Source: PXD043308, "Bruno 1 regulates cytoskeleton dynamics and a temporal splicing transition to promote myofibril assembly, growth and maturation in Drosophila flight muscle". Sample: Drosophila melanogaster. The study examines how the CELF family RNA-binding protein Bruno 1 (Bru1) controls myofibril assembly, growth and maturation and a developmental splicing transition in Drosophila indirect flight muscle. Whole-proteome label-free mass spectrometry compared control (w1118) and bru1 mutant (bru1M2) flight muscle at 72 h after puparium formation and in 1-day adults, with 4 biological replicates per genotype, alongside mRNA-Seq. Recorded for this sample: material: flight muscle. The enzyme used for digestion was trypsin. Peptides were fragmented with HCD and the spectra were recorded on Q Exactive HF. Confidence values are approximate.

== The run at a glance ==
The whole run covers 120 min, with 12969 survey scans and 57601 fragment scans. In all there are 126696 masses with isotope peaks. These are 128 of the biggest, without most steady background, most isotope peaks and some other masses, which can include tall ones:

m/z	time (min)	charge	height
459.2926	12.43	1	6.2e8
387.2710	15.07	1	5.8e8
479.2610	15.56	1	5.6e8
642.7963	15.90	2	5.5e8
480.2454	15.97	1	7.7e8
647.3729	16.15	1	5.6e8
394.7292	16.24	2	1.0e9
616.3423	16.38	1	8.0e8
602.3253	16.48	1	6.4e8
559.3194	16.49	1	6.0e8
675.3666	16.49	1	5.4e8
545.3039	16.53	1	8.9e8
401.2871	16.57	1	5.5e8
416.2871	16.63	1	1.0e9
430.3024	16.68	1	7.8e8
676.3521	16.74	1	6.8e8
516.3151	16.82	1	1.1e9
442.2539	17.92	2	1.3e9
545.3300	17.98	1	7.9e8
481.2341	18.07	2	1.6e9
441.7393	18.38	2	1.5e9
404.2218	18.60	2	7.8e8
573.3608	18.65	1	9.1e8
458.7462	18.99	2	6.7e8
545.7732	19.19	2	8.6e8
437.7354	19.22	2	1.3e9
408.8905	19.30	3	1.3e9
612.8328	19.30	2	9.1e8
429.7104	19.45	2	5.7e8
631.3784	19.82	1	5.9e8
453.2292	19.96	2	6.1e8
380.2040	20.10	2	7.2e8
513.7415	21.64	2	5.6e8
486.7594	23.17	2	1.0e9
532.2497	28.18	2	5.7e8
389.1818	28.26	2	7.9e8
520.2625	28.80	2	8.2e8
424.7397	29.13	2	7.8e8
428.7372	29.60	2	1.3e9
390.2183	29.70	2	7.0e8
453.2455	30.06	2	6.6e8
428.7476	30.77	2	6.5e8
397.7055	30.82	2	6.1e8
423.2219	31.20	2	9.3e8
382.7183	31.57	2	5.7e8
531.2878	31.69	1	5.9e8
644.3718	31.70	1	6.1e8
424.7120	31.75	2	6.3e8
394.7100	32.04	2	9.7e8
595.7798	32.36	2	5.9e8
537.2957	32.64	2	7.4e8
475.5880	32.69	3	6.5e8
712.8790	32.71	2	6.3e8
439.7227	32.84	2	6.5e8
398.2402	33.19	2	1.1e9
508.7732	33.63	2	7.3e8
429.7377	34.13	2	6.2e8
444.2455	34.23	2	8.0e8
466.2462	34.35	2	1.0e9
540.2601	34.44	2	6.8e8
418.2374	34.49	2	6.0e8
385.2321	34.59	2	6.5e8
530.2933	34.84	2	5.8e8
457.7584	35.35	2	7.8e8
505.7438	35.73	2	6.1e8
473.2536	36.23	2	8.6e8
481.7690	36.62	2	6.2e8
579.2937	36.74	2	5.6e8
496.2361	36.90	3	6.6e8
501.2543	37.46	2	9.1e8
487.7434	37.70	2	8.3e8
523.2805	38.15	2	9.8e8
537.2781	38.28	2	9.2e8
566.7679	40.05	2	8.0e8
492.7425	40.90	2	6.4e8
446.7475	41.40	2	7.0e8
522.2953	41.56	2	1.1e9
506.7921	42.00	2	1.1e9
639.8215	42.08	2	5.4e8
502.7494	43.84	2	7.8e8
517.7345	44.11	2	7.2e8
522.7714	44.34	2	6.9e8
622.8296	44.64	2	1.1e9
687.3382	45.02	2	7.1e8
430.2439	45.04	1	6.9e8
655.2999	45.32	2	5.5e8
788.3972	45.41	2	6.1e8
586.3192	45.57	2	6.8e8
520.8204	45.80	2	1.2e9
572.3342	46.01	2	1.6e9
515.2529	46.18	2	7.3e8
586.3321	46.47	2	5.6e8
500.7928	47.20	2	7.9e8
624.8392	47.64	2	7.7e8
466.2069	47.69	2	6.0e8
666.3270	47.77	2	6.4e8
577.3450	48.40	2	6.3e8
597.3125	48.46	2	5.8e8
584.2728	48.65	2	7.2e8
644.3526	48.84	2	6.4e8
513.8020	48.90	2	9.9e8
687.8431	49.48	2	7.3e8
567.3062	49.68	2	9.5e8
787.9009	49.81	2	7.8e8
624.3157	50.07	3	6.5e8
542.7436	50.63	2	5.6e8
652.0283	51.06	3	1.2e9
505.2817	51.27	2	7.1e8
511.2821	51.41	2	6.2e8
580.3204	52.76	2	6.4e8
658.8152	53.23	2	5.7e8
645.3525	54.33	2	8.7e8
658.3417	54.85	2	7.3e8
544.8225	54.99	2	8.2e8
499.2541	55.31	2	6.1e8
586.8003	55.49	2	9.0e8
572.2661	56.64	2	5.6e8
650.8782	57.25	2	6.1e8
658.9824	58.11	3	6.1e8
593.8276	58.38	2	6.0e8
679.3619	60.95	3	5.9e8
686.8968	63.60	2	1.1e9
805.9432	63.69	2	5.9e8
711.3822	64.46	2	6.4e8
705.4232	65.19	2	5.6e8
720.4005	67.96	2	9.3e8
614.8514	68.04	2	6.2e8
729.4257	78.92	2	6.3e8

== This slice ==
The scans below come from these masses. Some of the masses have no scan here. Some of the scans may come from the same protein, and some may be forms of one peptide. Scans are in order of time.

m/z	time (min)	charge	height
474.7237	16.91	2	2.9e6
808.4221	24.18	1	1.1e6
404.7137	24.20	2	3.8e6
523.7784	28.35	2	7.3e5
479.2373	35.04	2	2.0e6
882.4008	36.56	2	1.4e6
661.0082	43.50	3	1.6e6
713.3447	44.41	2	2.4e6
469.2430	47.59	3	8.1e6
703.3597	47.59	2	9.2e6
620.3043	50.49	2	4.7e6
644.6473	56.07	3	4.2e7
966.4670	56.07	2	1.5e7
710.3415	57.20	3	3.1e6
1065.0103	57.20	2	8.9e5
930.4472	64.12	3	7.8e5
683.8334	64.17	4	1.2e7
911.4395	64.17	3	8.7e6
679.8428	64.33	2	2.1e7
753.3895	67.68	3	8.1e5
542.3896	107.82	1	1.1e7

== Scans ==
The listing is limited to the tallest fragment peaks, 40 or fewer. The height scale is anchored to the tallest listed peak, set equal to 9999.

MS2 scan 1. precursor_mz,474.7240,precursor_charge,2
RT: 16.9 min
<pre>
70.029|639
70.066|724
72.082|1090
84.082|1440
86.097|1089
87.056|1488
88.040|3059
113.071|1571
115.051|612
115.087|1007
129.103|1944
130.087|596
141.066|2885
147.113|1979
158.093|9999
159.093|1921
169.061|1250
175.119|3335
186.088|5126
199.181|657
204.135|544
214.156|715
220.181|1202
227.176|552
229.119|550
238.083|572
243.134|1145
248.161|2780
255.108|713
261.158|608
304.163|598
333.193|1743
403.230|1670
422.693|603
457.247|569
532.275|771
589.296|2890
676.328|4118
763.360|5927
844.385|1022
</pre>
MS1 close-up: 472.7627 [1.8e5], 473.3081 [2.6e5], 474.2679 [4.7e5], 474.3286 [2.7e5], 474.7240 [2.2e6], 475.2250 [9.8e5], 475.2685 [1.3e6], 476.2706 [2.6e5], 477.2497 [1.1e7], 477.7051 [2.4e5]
Putative peptide: NASSGEVER 0.99
From: IP20606p (CG33228-RA, B3DNG1)
Marked peaks:
imm. V 72.08
a1 87.06
a2 158.09
b2-NH3 169.06
y1 175.12
b2 186.09
EV internal 229.12
b3-H2O 255.11
y2 304.16
y3 403.23
y4 532.28
y5 589.30
y6 676.33
y7 763.36

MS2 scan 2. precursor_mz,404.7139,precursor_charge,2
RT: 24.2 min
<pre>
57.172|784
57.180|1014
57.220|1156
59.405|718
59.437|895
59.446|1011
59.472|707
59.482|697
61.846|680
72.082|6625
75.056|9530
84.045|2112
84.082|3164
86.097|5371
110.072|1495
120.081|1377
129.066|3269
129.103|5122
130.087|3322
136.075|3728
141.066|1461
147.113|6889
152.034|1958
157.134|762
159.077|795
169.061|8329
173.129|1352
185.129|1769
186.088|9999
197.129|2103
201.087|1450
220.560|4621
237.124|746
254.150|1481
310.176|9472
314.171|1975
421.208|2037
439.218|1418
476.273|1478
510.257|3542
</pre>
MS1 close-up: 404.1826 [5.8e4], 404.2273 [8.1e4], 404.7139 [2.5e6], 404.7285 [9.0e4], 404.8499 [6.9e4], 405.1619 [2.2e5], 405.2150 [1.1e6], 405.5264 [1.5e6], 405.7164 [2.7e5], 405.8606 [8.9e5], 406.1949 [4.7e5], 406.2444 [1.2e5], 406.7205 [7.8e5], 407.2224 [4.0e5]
Putative peptide: GQIAEYK 0.99
From: IP20606p (CG33228-RA, B3DNG1)
Marked peaks:
imm. E-H2O 84.05
imm. K-NH3 84.08
imm. L/I 86.10
y1-H2O 129.10
y1-NH3 130.09
imm. Y 136.08
y1 147.11
IA-CO internal 157.13
b2-NH3 169.06
IA internal 185.13
b2 186.09
AE internal 201.09
y2 310.18
IAE internal 314.17
y3-H2O 421.21
y3 439.22
y4 510.26

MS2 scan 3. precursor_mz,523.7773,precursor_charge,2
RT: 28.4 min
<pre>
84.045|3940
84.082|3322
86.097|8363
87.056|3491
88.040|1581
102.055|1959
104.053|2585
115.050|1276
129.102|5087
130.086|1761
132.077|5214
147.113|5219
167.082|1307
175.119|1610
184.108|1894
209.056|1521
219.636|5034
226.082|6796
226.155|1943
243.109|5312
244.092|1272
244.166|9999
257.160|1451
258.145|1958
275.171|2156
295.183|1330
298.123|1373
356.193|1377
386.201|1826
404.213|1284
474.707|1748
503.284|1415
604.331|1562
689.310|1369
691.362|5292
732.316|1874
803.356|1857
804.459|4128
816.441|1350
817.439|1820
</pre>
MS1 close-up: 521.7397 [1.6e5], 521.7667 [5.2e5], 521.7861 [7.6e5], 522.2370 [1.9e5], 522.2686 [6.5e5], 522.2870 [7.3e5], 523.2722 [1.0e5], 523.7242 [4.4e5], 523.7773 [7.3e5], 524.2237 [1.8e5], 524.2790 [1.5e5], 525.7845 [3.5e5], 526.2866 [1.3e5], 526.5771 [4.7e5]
Putative peptide: NQLSTVEQK 0.99
From: Protein farnesyltransferase/geranylgeranyltransferase type-1 subunit alpha (Fnta, Q9VR31)
Marked peaks:
imm. E-H2O 84.05
imm. K-NH3 84.08
imm. L/I 86.10
a1 87.06
imm. E 102.06
y1-H2O 129.10
y1-NH3 130.09
y1 147.11
b2-NH3 226.08
b2 243.11
y2-H2O 257.16
y2-NH3 258.15
y2 275.17
b3 356.19
y3-H2O 386.20
y3 404.21
y4 503.28
y5 604.33
y6 691.36

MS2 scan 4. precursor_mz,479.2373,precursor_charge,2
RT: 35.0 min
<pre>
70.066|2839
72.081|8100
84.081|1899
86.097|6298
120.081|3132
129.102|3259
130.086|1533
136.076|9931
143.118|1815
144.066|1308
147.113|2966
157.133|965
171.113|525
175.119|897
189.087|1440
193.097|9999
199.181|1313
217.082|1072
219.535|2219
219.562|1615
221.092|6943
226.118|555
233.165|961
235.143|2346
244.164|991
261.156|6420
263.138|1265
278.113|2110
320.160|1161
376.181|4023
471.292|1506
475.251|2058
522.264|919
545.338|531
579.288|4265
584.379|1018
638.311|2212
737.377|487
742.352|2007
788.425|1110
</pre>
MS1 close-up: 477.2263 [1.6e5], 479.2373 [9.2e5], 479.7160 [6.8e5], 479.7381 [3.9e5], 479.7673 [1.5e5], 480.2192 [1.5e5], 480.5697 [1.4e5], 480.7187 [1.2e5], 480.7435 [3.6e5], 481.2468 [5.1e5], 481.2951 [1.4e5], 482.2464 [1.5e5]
Putative peptide: GYVYVN[+0.9840]NK 0.95
From: NADH dehydrogenase (ubiquinone) 23 kDa subunit (ND-23, Q9VF27)
Marked peaks:
imm. V 72.08
imm. K-NH3 84.08
y1-H2O 129.10
y1-NH3 130.09
imm. Y 136.08
y1 147.11
a2 193.10
b2 221.09
YV-CO internal 235.14
y2 261.16
YV internal 263.14
b3 320.16
y3 376.18
y4 475.25
y5 638.31
y6 737.38

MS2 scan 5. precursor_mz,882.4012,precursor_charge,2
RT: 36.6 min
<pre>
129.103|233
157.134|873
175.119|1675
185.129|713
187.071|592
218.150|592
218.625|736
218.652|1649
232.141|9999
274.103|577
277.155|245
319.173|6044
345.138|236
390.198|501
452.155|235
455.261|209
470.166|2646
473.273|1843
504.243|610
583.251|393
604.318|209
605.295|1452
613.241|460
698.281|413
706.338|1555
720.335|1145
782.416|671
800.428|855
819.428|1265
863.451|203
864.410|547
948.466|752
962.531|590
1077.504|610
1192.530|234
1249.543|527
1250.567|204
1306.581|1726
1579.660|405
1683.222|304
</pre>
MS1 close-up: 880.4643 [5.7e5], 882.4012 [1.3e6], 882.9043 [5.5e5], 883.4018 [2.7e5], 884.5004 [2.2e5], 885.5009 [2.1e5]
Putative peptide: IASGEGGDEELTTNGDAK 0.99
From: Methionine aminopeptidase 2 (und, O61540)
Marked peaks:
y1-H2O 129.10
a2 157.13
b2 185.13
y2 218.15
SGE internal 274.10
ASGE internal 345.14
y4 390.20
y5 504.24
y6 605.30
y7 706.34
y8 819.43
y9 948.47
y10 1077.50
y11 1192.53
y12 1249.54
y13 1306.58
y16 1579.66

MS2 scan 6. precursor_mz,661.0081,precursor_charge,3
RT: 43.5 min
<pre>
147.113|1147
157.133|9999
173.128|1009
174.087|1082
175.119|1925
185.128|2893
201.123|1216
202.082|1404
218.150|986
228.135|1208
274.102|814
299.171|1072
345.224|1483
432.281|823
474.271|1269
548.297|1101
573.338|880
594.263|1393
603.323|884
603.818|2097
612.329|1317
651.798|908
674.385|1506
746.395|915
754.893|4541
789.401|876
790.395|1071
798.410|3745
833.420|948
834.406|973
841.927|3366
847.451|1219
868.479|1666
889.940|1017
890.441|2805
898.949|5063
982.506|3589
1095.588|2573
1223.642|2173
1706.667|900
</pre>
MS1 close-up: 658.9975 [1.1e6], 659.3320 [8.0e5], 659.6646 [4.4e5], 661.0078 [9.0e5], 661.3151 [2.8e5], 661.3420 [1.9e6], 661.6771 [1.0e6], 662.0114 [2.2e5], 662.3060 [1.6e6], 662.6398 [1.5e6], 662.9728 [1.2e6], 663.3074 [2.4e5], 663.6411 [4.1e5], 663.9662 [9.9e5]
Putative peptide: no confident match

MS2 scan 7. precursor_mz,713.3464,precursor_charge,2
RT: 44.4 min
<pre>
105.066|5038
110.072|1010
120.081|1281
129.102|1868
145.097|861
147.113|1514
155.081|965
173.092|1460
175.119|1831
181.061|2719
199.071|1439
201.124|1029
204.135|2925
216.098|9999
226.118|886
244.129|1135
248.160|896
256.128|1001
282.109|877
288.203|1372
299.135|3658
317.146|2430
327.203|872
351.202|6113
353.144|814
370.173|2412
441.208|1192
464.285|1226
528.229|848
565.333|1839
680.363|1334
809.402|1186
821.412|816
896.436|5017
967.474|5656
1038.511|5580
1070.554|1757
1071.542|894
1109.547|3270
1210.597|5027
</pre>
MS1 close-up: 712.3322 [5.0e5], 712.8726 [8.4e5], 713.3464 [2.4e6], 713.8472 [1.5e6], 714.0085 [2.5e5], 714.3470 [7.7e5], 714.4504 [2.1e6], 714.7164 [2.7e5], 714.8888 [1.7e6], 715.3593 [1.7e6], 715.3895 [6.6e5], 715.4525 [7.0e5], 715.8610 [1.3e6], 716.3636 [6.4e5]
Putative peptide: SQTAAASEDTIFGK 0.99
From: Histidine triad nucleotide binding protein 1, isoform A (HINT1, Q8STA5)
Marked peaks:
imm. F 120.08
y1-H2O 129.10
TA-CO internal 145.10
y1 147.11
TA-H2O internal 155.08
TA internal 173.09
b2-NH3 199.07
y2 204.14
b2 216.10
TAA-H2O internal 226.12
TAA internal 244.13
b3-H2O 299.14
b3 317.15
y3 351.20
b4-H2O 370.17
b5-H2O 441.21
y4 464.29
y5 565.33
y6 680.36
y7 809.40
y8 896.44
y9 967.47
y10 1038.51
y11 1109.55
y12 1210.60

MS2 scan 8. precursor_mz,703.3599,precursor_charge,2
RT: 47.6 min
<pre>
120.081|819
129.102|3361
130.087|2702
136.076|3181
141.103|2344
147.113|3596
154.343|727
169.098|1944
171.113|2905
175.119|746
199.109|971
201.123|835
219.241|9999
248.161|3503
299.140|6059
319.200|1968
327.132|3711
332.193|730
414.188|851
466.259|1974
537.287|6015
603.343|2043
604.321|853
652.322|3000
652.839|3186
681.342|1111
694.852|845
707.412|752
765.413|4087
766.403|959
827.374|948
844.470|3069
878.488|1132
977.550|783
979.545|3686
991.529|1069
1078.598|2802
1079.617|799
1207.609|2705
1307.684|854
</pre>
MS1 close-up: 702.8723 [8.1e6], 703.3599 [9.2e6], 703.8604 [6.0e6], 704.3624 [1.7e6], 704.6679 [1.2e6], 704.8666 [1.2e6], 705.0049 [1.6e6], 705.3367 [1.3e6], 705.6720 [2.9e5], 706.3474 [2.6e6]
Putative peptide: TPSEFHQLFATK 0.99
From: IP20606p (CG33228-RA, B3DNG1)
Marked peaks:
imm. F 120.08
y1-H2O 129.10
y1-NH3 130.09
y1 147.11
a2 171.11
b2 199.11
y2 248.16
y3 319.20
b7(2+) 414.19
y11(2+) 652.84
parent-NH3(2+) 694.85
y6 707.41
b7 827.37
y7 844.47
y8 991.53
y10 1207.61
Looks chimeric with: YYVTIIDAPGHR/2 at m/z 702.87, with y1 175.12, y5 537.29, y6 652.32, y8 878.49, y10 1078.60

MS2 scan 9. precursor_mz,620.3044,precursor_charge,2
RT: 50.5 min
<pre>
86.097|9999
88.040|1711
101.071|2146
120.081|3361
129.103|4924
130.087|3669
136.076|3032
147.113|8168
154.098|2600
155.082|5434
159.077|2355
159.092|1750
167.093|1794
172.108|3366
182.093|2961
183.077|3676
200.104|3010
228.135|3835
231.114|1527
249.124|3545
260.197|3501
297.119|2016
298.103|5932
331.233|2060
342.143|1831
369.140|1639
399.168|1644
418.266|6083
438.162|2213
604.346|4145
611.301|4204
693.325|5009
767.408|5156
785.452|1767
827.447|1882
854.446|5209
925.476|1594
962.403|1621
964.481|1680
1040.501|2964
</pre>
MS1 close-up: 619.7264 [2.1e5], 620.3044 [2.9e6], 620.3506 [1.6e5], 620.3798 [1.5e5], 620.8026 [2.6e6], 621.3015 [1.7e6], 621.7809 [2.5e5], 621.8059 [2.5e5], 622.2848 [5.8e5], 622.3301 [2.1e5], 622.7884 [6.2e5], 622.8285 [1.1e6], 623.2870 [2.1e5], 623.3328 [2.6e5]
Putative peptide: QADASYWSALK 0.99
From: GH19557p (Dmel\CG42371, B7YZZ0)
Marked peaks:
imm. L/I 86.10
imm. D 88.04
a1 101.07
y1-H2O 129.10
y1-NH3 130.09
imm. Y 136.08
y1 147.11
AS internal 159.08
imm. W 159.09
a2 172.11
b2-H2O 182.09
b2-NH3 183.08
b2 200.10
y2 260.20
b3-H2O 297.12
b3-NH3 298.10
y3 331.23
b4-NH3 369.14
y4 418.27
y5 604.35
parent-H2O(2+) 611.30
y6 767.41
y7 854.45
y8 925.48
b9-H2O 962.40
y9 1040.50

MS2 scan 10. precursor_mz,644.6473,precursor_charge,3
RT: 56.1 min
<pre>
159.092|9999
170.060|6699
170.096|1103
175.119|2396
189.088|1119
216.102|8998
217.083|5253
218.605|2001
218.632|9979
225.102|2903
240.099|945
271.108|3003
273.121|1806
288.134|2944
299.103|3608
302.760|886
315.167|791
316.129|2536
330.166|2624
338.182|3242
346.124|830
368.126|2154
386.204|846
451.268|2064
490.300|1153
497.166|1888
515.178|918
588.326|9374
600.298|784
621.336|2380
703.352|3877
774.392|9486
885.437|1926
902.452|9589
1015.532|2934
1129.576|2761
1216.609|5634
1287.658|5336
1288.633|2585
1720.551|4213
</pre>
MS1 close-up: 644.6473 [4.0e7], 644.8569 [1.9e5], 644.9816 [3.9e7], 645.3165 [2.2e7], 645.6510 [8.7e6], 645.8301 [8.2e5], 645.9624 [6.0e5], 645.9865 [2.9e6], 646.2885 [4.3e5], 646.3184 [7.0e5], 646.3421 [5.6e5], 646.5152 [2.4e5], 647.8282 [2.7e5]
Putative peptide: WESEIASNLQADHLYR 0.99
From: NADH dehydrogenase (ubiquinone) 23 kDa subunit (ND-23, Q9VF27)
Marked peaks:
imm. W 159.09
y1 175.12
ES-CO internal 189.09
ES internal 217.08
ASN internal 273.12
a2 288.13
SNL internal 315.17
b2 316.13
SEI internal 330.17
y2 338.18
ESE internal 346.12
IASN internal 386.20
y3 451.27
y4 588.33
y10-NH3(2+) 600.30
y5 703.35
y6 774.39
y7 902.45
y8 1015.53
y9 1129.58
y10 1216.61
y11 1287.66

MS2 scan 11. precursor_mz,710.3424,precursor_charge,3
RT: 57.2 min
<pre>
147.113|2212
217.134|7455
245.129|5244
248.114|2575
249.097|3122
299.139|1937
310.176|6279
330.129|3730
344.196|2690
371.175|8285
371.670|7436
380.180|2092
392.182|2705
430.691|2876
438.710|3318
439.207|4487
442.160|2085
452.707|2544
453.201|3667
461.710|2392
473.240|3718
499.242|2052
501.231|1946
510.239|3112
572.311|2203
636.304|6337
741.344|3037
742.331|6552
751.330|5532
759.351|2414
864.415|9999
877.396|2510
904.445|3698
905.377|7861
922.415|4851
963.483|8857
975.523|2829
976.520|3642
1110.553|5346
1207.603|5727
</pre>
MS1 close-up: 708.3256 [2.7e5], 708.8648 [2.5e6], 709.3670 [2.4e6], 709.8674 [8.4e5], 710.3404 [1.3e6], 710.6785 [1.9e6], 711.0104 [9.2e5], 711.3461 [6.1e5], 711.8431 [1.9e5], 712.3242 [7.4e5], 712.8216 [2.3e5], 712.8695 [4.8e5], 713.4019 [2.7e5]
Putative peptide: QHIHENYPFVLDYYYK 0.99
From: GH19557p (Dmel\CG42371, B7YZZ0)
Marked peaks:
y1 147.11
PF-CO internal 217.13
PF internal 245.13
b2-H2O 248.11
b2-NH3 249.10
y2 310.18
PFV internal 344.20
b6-H2O(2+) 371.18
b6-NH3(2+) 371.67
b6(2+) 380.18
LDY internal 392.18
DYY internal 442.16
b7-H2O(2+) 452.71
b7-NH3(2+) 453.20
b7(2+) 461.71
y3 473.24
b4-NH3 499.24
b8-H2O(2+) 501.23
b8(2+) 510.24
PFVLD internal 572.31
y4 636.30
b6-H2O 741.34
b6-NH3 742.33
y5 751.33
b6 759.35
y6 864.42
b7 922.42
y7 963.48
y8 1110.55
y9 1207.60

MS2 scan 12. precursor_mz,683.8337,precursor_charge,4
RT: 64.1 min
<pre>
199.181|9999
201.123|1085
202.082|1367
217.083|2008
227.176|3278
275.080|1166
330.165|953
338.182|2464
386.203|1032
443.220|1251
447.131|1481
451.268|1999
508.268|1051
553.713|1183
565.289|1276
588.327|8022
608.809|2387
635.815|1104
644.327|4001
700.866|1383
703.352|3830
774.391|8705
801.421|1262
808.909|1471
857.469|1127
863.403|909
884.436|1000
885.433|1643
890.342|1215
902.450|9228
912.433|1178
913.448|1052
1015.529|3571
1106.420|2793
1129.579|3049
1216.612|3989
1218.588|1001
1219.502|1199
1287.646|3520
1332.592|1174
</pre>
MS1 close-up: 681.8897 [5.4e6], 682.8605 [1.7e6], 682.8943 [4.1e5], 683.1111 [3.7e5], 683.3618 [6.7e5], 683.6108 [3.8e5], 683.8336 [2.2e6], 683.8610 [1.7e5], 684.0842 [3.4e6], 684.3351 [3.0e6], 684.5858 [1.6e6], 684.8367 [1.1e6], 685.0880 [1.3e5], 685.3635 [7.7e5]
Against scan 10, the neutral mass is about 800.39 Da heavier. The peaks in common include that scan's y4, y5, y6, y7, y8, y9, y10 and y11.
Putative peptide: LLC[+57.0215]NGDKWESEIASNLQADHLYR 0.99
From: NADH dehydrogenase (ubiquinone) 23 kDa subunit (ND-23, Q9VF27)
Marked peaks:
a2 199.18
SN internal 202.08
ES internal 217.08
b2 227.18
C[+57.0215]N internal 275.08
SEI internal 330.17
y2 338.18
IASN internal 386.20
y7-NH3(2+) 443.22
C[+57.0215]NGD internal 447.13
y3 451.27
y8(2+) 508.27
y9(2+) 565.29
y4 588.33
y10(2+) 608.81
y11-NH3(2+) 635.82
y11(2+) 644.33
y12(2+) 700.87
y5 703.35
y6 774.39
y14(2+) 808.91
y7-H2O 884.44
y7 902.45
y8 1015.53
y9 1129.58
y10 1216.61
y11 1287.65
b11 1332.59

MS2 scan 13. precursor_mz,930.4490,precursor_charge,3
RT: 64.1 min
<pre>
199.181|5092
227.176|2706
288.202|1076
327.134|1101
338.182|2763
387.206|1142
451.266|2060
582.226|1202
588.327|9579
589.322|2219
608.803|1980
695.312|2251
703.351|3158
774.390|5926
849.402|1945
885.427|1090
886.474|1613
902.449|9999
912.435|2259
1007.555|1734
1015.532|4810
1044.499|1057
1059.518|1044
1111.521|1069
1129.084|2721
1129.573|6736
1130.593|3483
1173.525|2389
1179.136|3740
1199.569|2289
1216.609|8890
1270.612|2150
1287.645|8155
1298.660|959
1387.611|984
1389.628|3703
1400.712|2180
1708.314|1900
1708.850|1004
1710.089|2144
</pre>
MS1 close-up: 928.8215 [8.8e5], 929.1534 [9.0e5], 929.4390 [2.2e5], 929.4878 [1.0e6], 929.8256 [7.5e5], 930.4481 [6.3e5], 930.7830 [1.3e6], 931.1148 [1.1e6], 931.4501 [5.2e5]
Relative to scan 12, the neutral mass is about 57.02 Da heavier. Recurring here: scan 12's y5, y6, y7, y8, y9, y10, y10(2+) and y11.
Putative peptide: LLC[+57.0215]NGDK[+57.0215]WESEIASNLQADHLYR 0.70; else something else 0.30
From: NADH dehydrogenase (ubiquinone) 23 kDa subunit (ND-23, Q9VF27), if the peptide is right
Marked peaks:
a2 199.18
b2 227.18
y2 338.18
b3 387.21
y3 451.27
y4 588.33
y10(2+) 608.80
b11(2+) 695.31
y5 703.35
y6 774.39
y7-NH3 885.43
y7 902.45
y8 1015.53
b8 1044.50
y9 1129.57
b9 1173.53
y10-NH3 1199.57
y10 1216.61
y11-NH3 1270.61
y11 1287.65
y12 1400.71

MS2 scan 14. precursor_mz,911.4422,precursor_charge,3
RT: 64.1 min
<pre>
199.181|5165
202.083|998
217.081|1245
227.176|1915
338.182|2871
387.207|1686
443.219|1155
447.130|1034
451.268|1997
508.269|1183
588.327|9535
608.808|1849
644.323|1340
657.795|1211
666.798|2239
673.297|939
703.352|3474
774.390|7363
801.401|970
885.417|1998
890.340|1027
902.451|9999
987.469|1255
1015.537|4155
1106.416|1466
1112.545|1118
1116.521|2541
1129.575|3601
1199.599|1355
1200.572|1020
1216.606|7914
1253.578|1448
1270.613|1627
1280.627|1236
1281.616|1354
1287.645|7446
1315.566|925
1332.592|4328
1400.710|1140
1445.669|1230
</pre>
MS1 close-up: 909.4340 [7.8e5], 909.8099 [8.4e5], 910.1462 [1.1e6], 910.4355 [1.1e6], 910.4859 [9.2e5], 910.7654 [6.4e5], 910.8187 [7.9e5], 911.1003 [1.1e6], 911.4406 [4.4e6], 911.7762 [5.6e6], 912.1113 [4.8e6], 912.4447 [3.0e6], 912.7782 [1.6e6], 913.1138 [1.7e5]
Same neutral mass as scan 12, at another charge and at about the same time. The peaks in common include scan 12's y7, y8, y8(2+), y9, y10, y10(2+), y11 and y11(2+).
Putative peptide: LLC[+57.0215]NGDKWESEIASNLQADHLYR 0.99
From: NADH dehydrogenase (ubiquinone) 23 kDa subunit (ND-23, Q9VF27)
Marked peaks:
a2 199.18
SN internal 202.08
ES internal 217.08
b2 227.18
y2 338.18
b3 387.21
y7-NH3(2+) 443.22
C[+57.0215]NGD internal 447.13
y3 451.27
y8(2+) 508.27
y4 588.33
y10(2+) 608.81
y11(2+) 644.32
b11-H2O(2+) 657.80
b11(2+) 666.80
b6 673.30
y5 703.35
y6 774.39
b7 801.40
y7-NH3 885.42
y7 902.45
b8 987.47
y8 1015.54
y9-NH3 1112.55
b9 1116.52
y9 1129.58
y10 1216.61
y21(2+) 1253.58
y11-NH3 1270.61
y11 1287.65
b11-NH3 1315.57
b11 1332.59
b12 1445.67

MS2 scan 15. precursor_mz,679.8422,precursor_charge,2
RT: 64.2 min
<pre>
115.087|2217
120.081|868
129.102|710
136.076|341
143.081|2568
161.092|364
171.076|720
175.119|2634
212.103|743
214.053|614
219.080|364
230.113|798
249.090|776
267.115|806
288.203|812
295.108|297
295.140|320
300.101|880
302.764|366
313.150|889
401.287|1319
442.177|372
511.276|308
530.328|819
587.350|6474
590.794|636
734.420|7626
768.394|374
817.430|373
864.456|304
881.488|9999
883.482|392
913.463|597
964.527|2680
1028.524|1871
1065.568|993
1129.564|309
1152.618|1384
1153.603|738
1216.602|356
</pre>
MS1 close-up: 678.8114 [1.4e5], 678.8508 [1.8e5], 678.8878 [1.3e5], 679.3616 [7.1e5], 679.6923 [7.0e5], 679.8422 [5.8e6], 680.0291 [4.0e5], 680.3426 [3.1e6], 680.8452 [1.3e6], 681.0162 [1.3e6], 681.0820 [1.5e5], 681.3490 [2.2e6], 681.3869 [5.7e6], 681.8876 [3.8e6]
Putative peptide: AASTM[+15.9949]FFGELLR 0.99
From: NADH dehydrogenase (ubiquinone) 23 kDa subunit (ND-23, Q9VF27)
Marked peaks:
a2 115.09
imm. F 120.08
b2 143.08
y1 175.12
b3-H2O 212.10
b3 230.11
TM[+15.9949] internal 249.09
M[+15.9949]F-CO internal 267.12
y2 288.20
M[+15.9949]F internal 295.11
b4-H2O 313.15
y3 401.29
M[+15.9949]FF internal 442.18
y4 530.33
y5 587.35
y6 734.42
y7-NH3 864.46
y7 881.49
y8-CH4SO 964.53
y8 1028.52
y9-CH4SO 1065.57
y9 1129.56
y10 1216.60

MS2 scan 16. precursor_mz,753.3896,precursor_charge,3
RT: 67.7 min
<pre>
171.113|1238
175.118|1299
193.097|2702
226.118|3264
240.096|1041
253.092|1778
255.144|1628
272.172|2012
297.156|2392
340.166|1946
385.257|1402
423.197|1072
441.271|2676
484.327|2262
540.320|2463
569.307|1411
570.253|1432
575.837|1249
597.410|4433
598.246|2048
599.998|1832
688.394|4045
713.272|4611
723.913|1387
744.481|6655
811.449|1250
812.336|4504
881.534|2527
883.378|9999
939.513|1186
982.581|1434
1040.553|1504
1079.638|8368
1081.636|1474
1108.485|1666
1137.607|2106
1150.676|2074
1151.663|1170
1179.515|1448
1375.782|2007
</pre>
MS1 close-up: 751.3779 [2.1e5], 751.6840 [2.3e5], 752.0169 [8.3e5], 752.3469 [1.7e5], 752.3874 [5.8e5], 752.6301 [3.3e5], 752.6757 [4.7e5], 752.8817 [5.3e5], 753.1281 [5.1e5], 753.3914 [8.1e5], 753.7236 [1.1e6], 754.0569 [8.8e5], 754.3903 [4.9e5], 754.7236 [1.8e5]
Putative peptide: C[+39.9949]VAFHDVAPQAPTHFLVIPR 0.70; else something else 0.30
From: Histidine triad nucleotide binding protein 1, isoform A (HINT1, Q8STA5), if the peptide is right
Marked peaks:
VA internal 171.11
y1 175.12
PQ internal 226.12
HD internal 253.09
y2-NH3 255.14
y2 272.17
APQ internal 297.16
y3 385.26
HDVA internal 423.20
y7(2+) 441.27
y4 484.33
y9(2+) 540.32
a5 570.25
y10(2+) 575.84
y5 597.41
b5 598.25
y12(2+) 688.39
b6 713.27
y13(2+) 723.91
y6 744.48
b7 812.34
y7 881.53
b8 883.38
y8 982.58
y9 1079.64
b10 1108.49
y10 1150.68
b11 1179.52
y12 1375.78

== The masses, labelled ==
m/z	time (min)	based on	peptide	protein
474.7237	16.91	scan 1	NASSGEVER	IP20606p (B3DNG1)
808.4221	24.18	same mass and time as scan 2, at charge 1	GQIAEYK	IP20606p (B3DNG1)
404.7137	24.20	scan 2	GQIAEYK	IP20606p (B3DNG1)
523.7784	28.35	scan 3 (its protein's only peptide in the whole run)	NQLSTVEQK	Fnta (rests on one peptide)
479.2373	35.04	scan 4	GYVYVN[+0.9840]NK	ND-23
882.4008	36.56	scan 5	IASGEGGDEELTTNGDAK	und
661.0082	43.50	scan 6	unknown	-
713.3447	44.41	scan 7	SQTAAASEDTIFGK	HINT1
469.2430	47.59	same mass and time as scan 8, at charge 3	TPSEFHQLFATK	IP20606p (B3DNG1)
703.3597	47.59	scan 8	TPSEFHQLFATK	IP20606p (B3DNG1)
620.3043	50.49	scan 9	QADASYWSALK	GH19557p (B7YZZ0)
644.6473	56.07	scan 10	WESEIASNLQADHLYR	ND-23
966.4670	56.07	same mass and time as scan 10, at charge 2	WESEIASNLQADHLYR	ND-23
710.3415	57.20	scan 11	QHIHENYPFVLDYYYK	GH19557p (B7YZZ0)
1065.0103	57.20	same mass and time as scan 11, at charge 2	QHIHENYPFVLDYYYK	GH19557p (B7YZZ0)
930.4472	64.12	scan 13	LLC[+57.0215]NGDK[+57.0215]WESEIASNLQADHLYR (uncertain)	ND-23, if the peptide is right
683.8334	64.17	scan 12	LLC[+57.0215]NGDKWESEIASNLQADHLYR	ND-23
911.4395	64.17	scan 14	LLC[+57.0215]NGDKWESEIASNLQADHLYR	ND-23
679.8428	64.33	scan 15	AASTM[+15.9949]FFGELLR	ND-23
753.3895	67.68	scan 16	C[+39.9949]VAFHDVAPQAPTHFLVIPR (uncertain)	HINT1, if the peptide is right
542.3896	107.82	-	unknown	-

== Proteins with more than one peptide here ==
- Scans 1, 2 and 8: 3 peptides of IP20606p (CG33228-RA, B3DNG1). These scans cover residues 40-48, 171-177 and 204-215 of its 218 residues.
- Scans 4, 10, 12, 14 and 15: 4 peptides of NADH dehydrogenase (ubiquinone) 23 kDa subunit (ND-23, Q9VF27). These scans cover residues 42-49, 62-73 and 195-217 of its 217 residues. Scan 13 may belong here too.
- Scans 9 and 11: 2 peptides of GH19557p (Dmel\CG42371, B7YZZ0). These scans cover residues 47-62 and 74-84 of its 87 residues.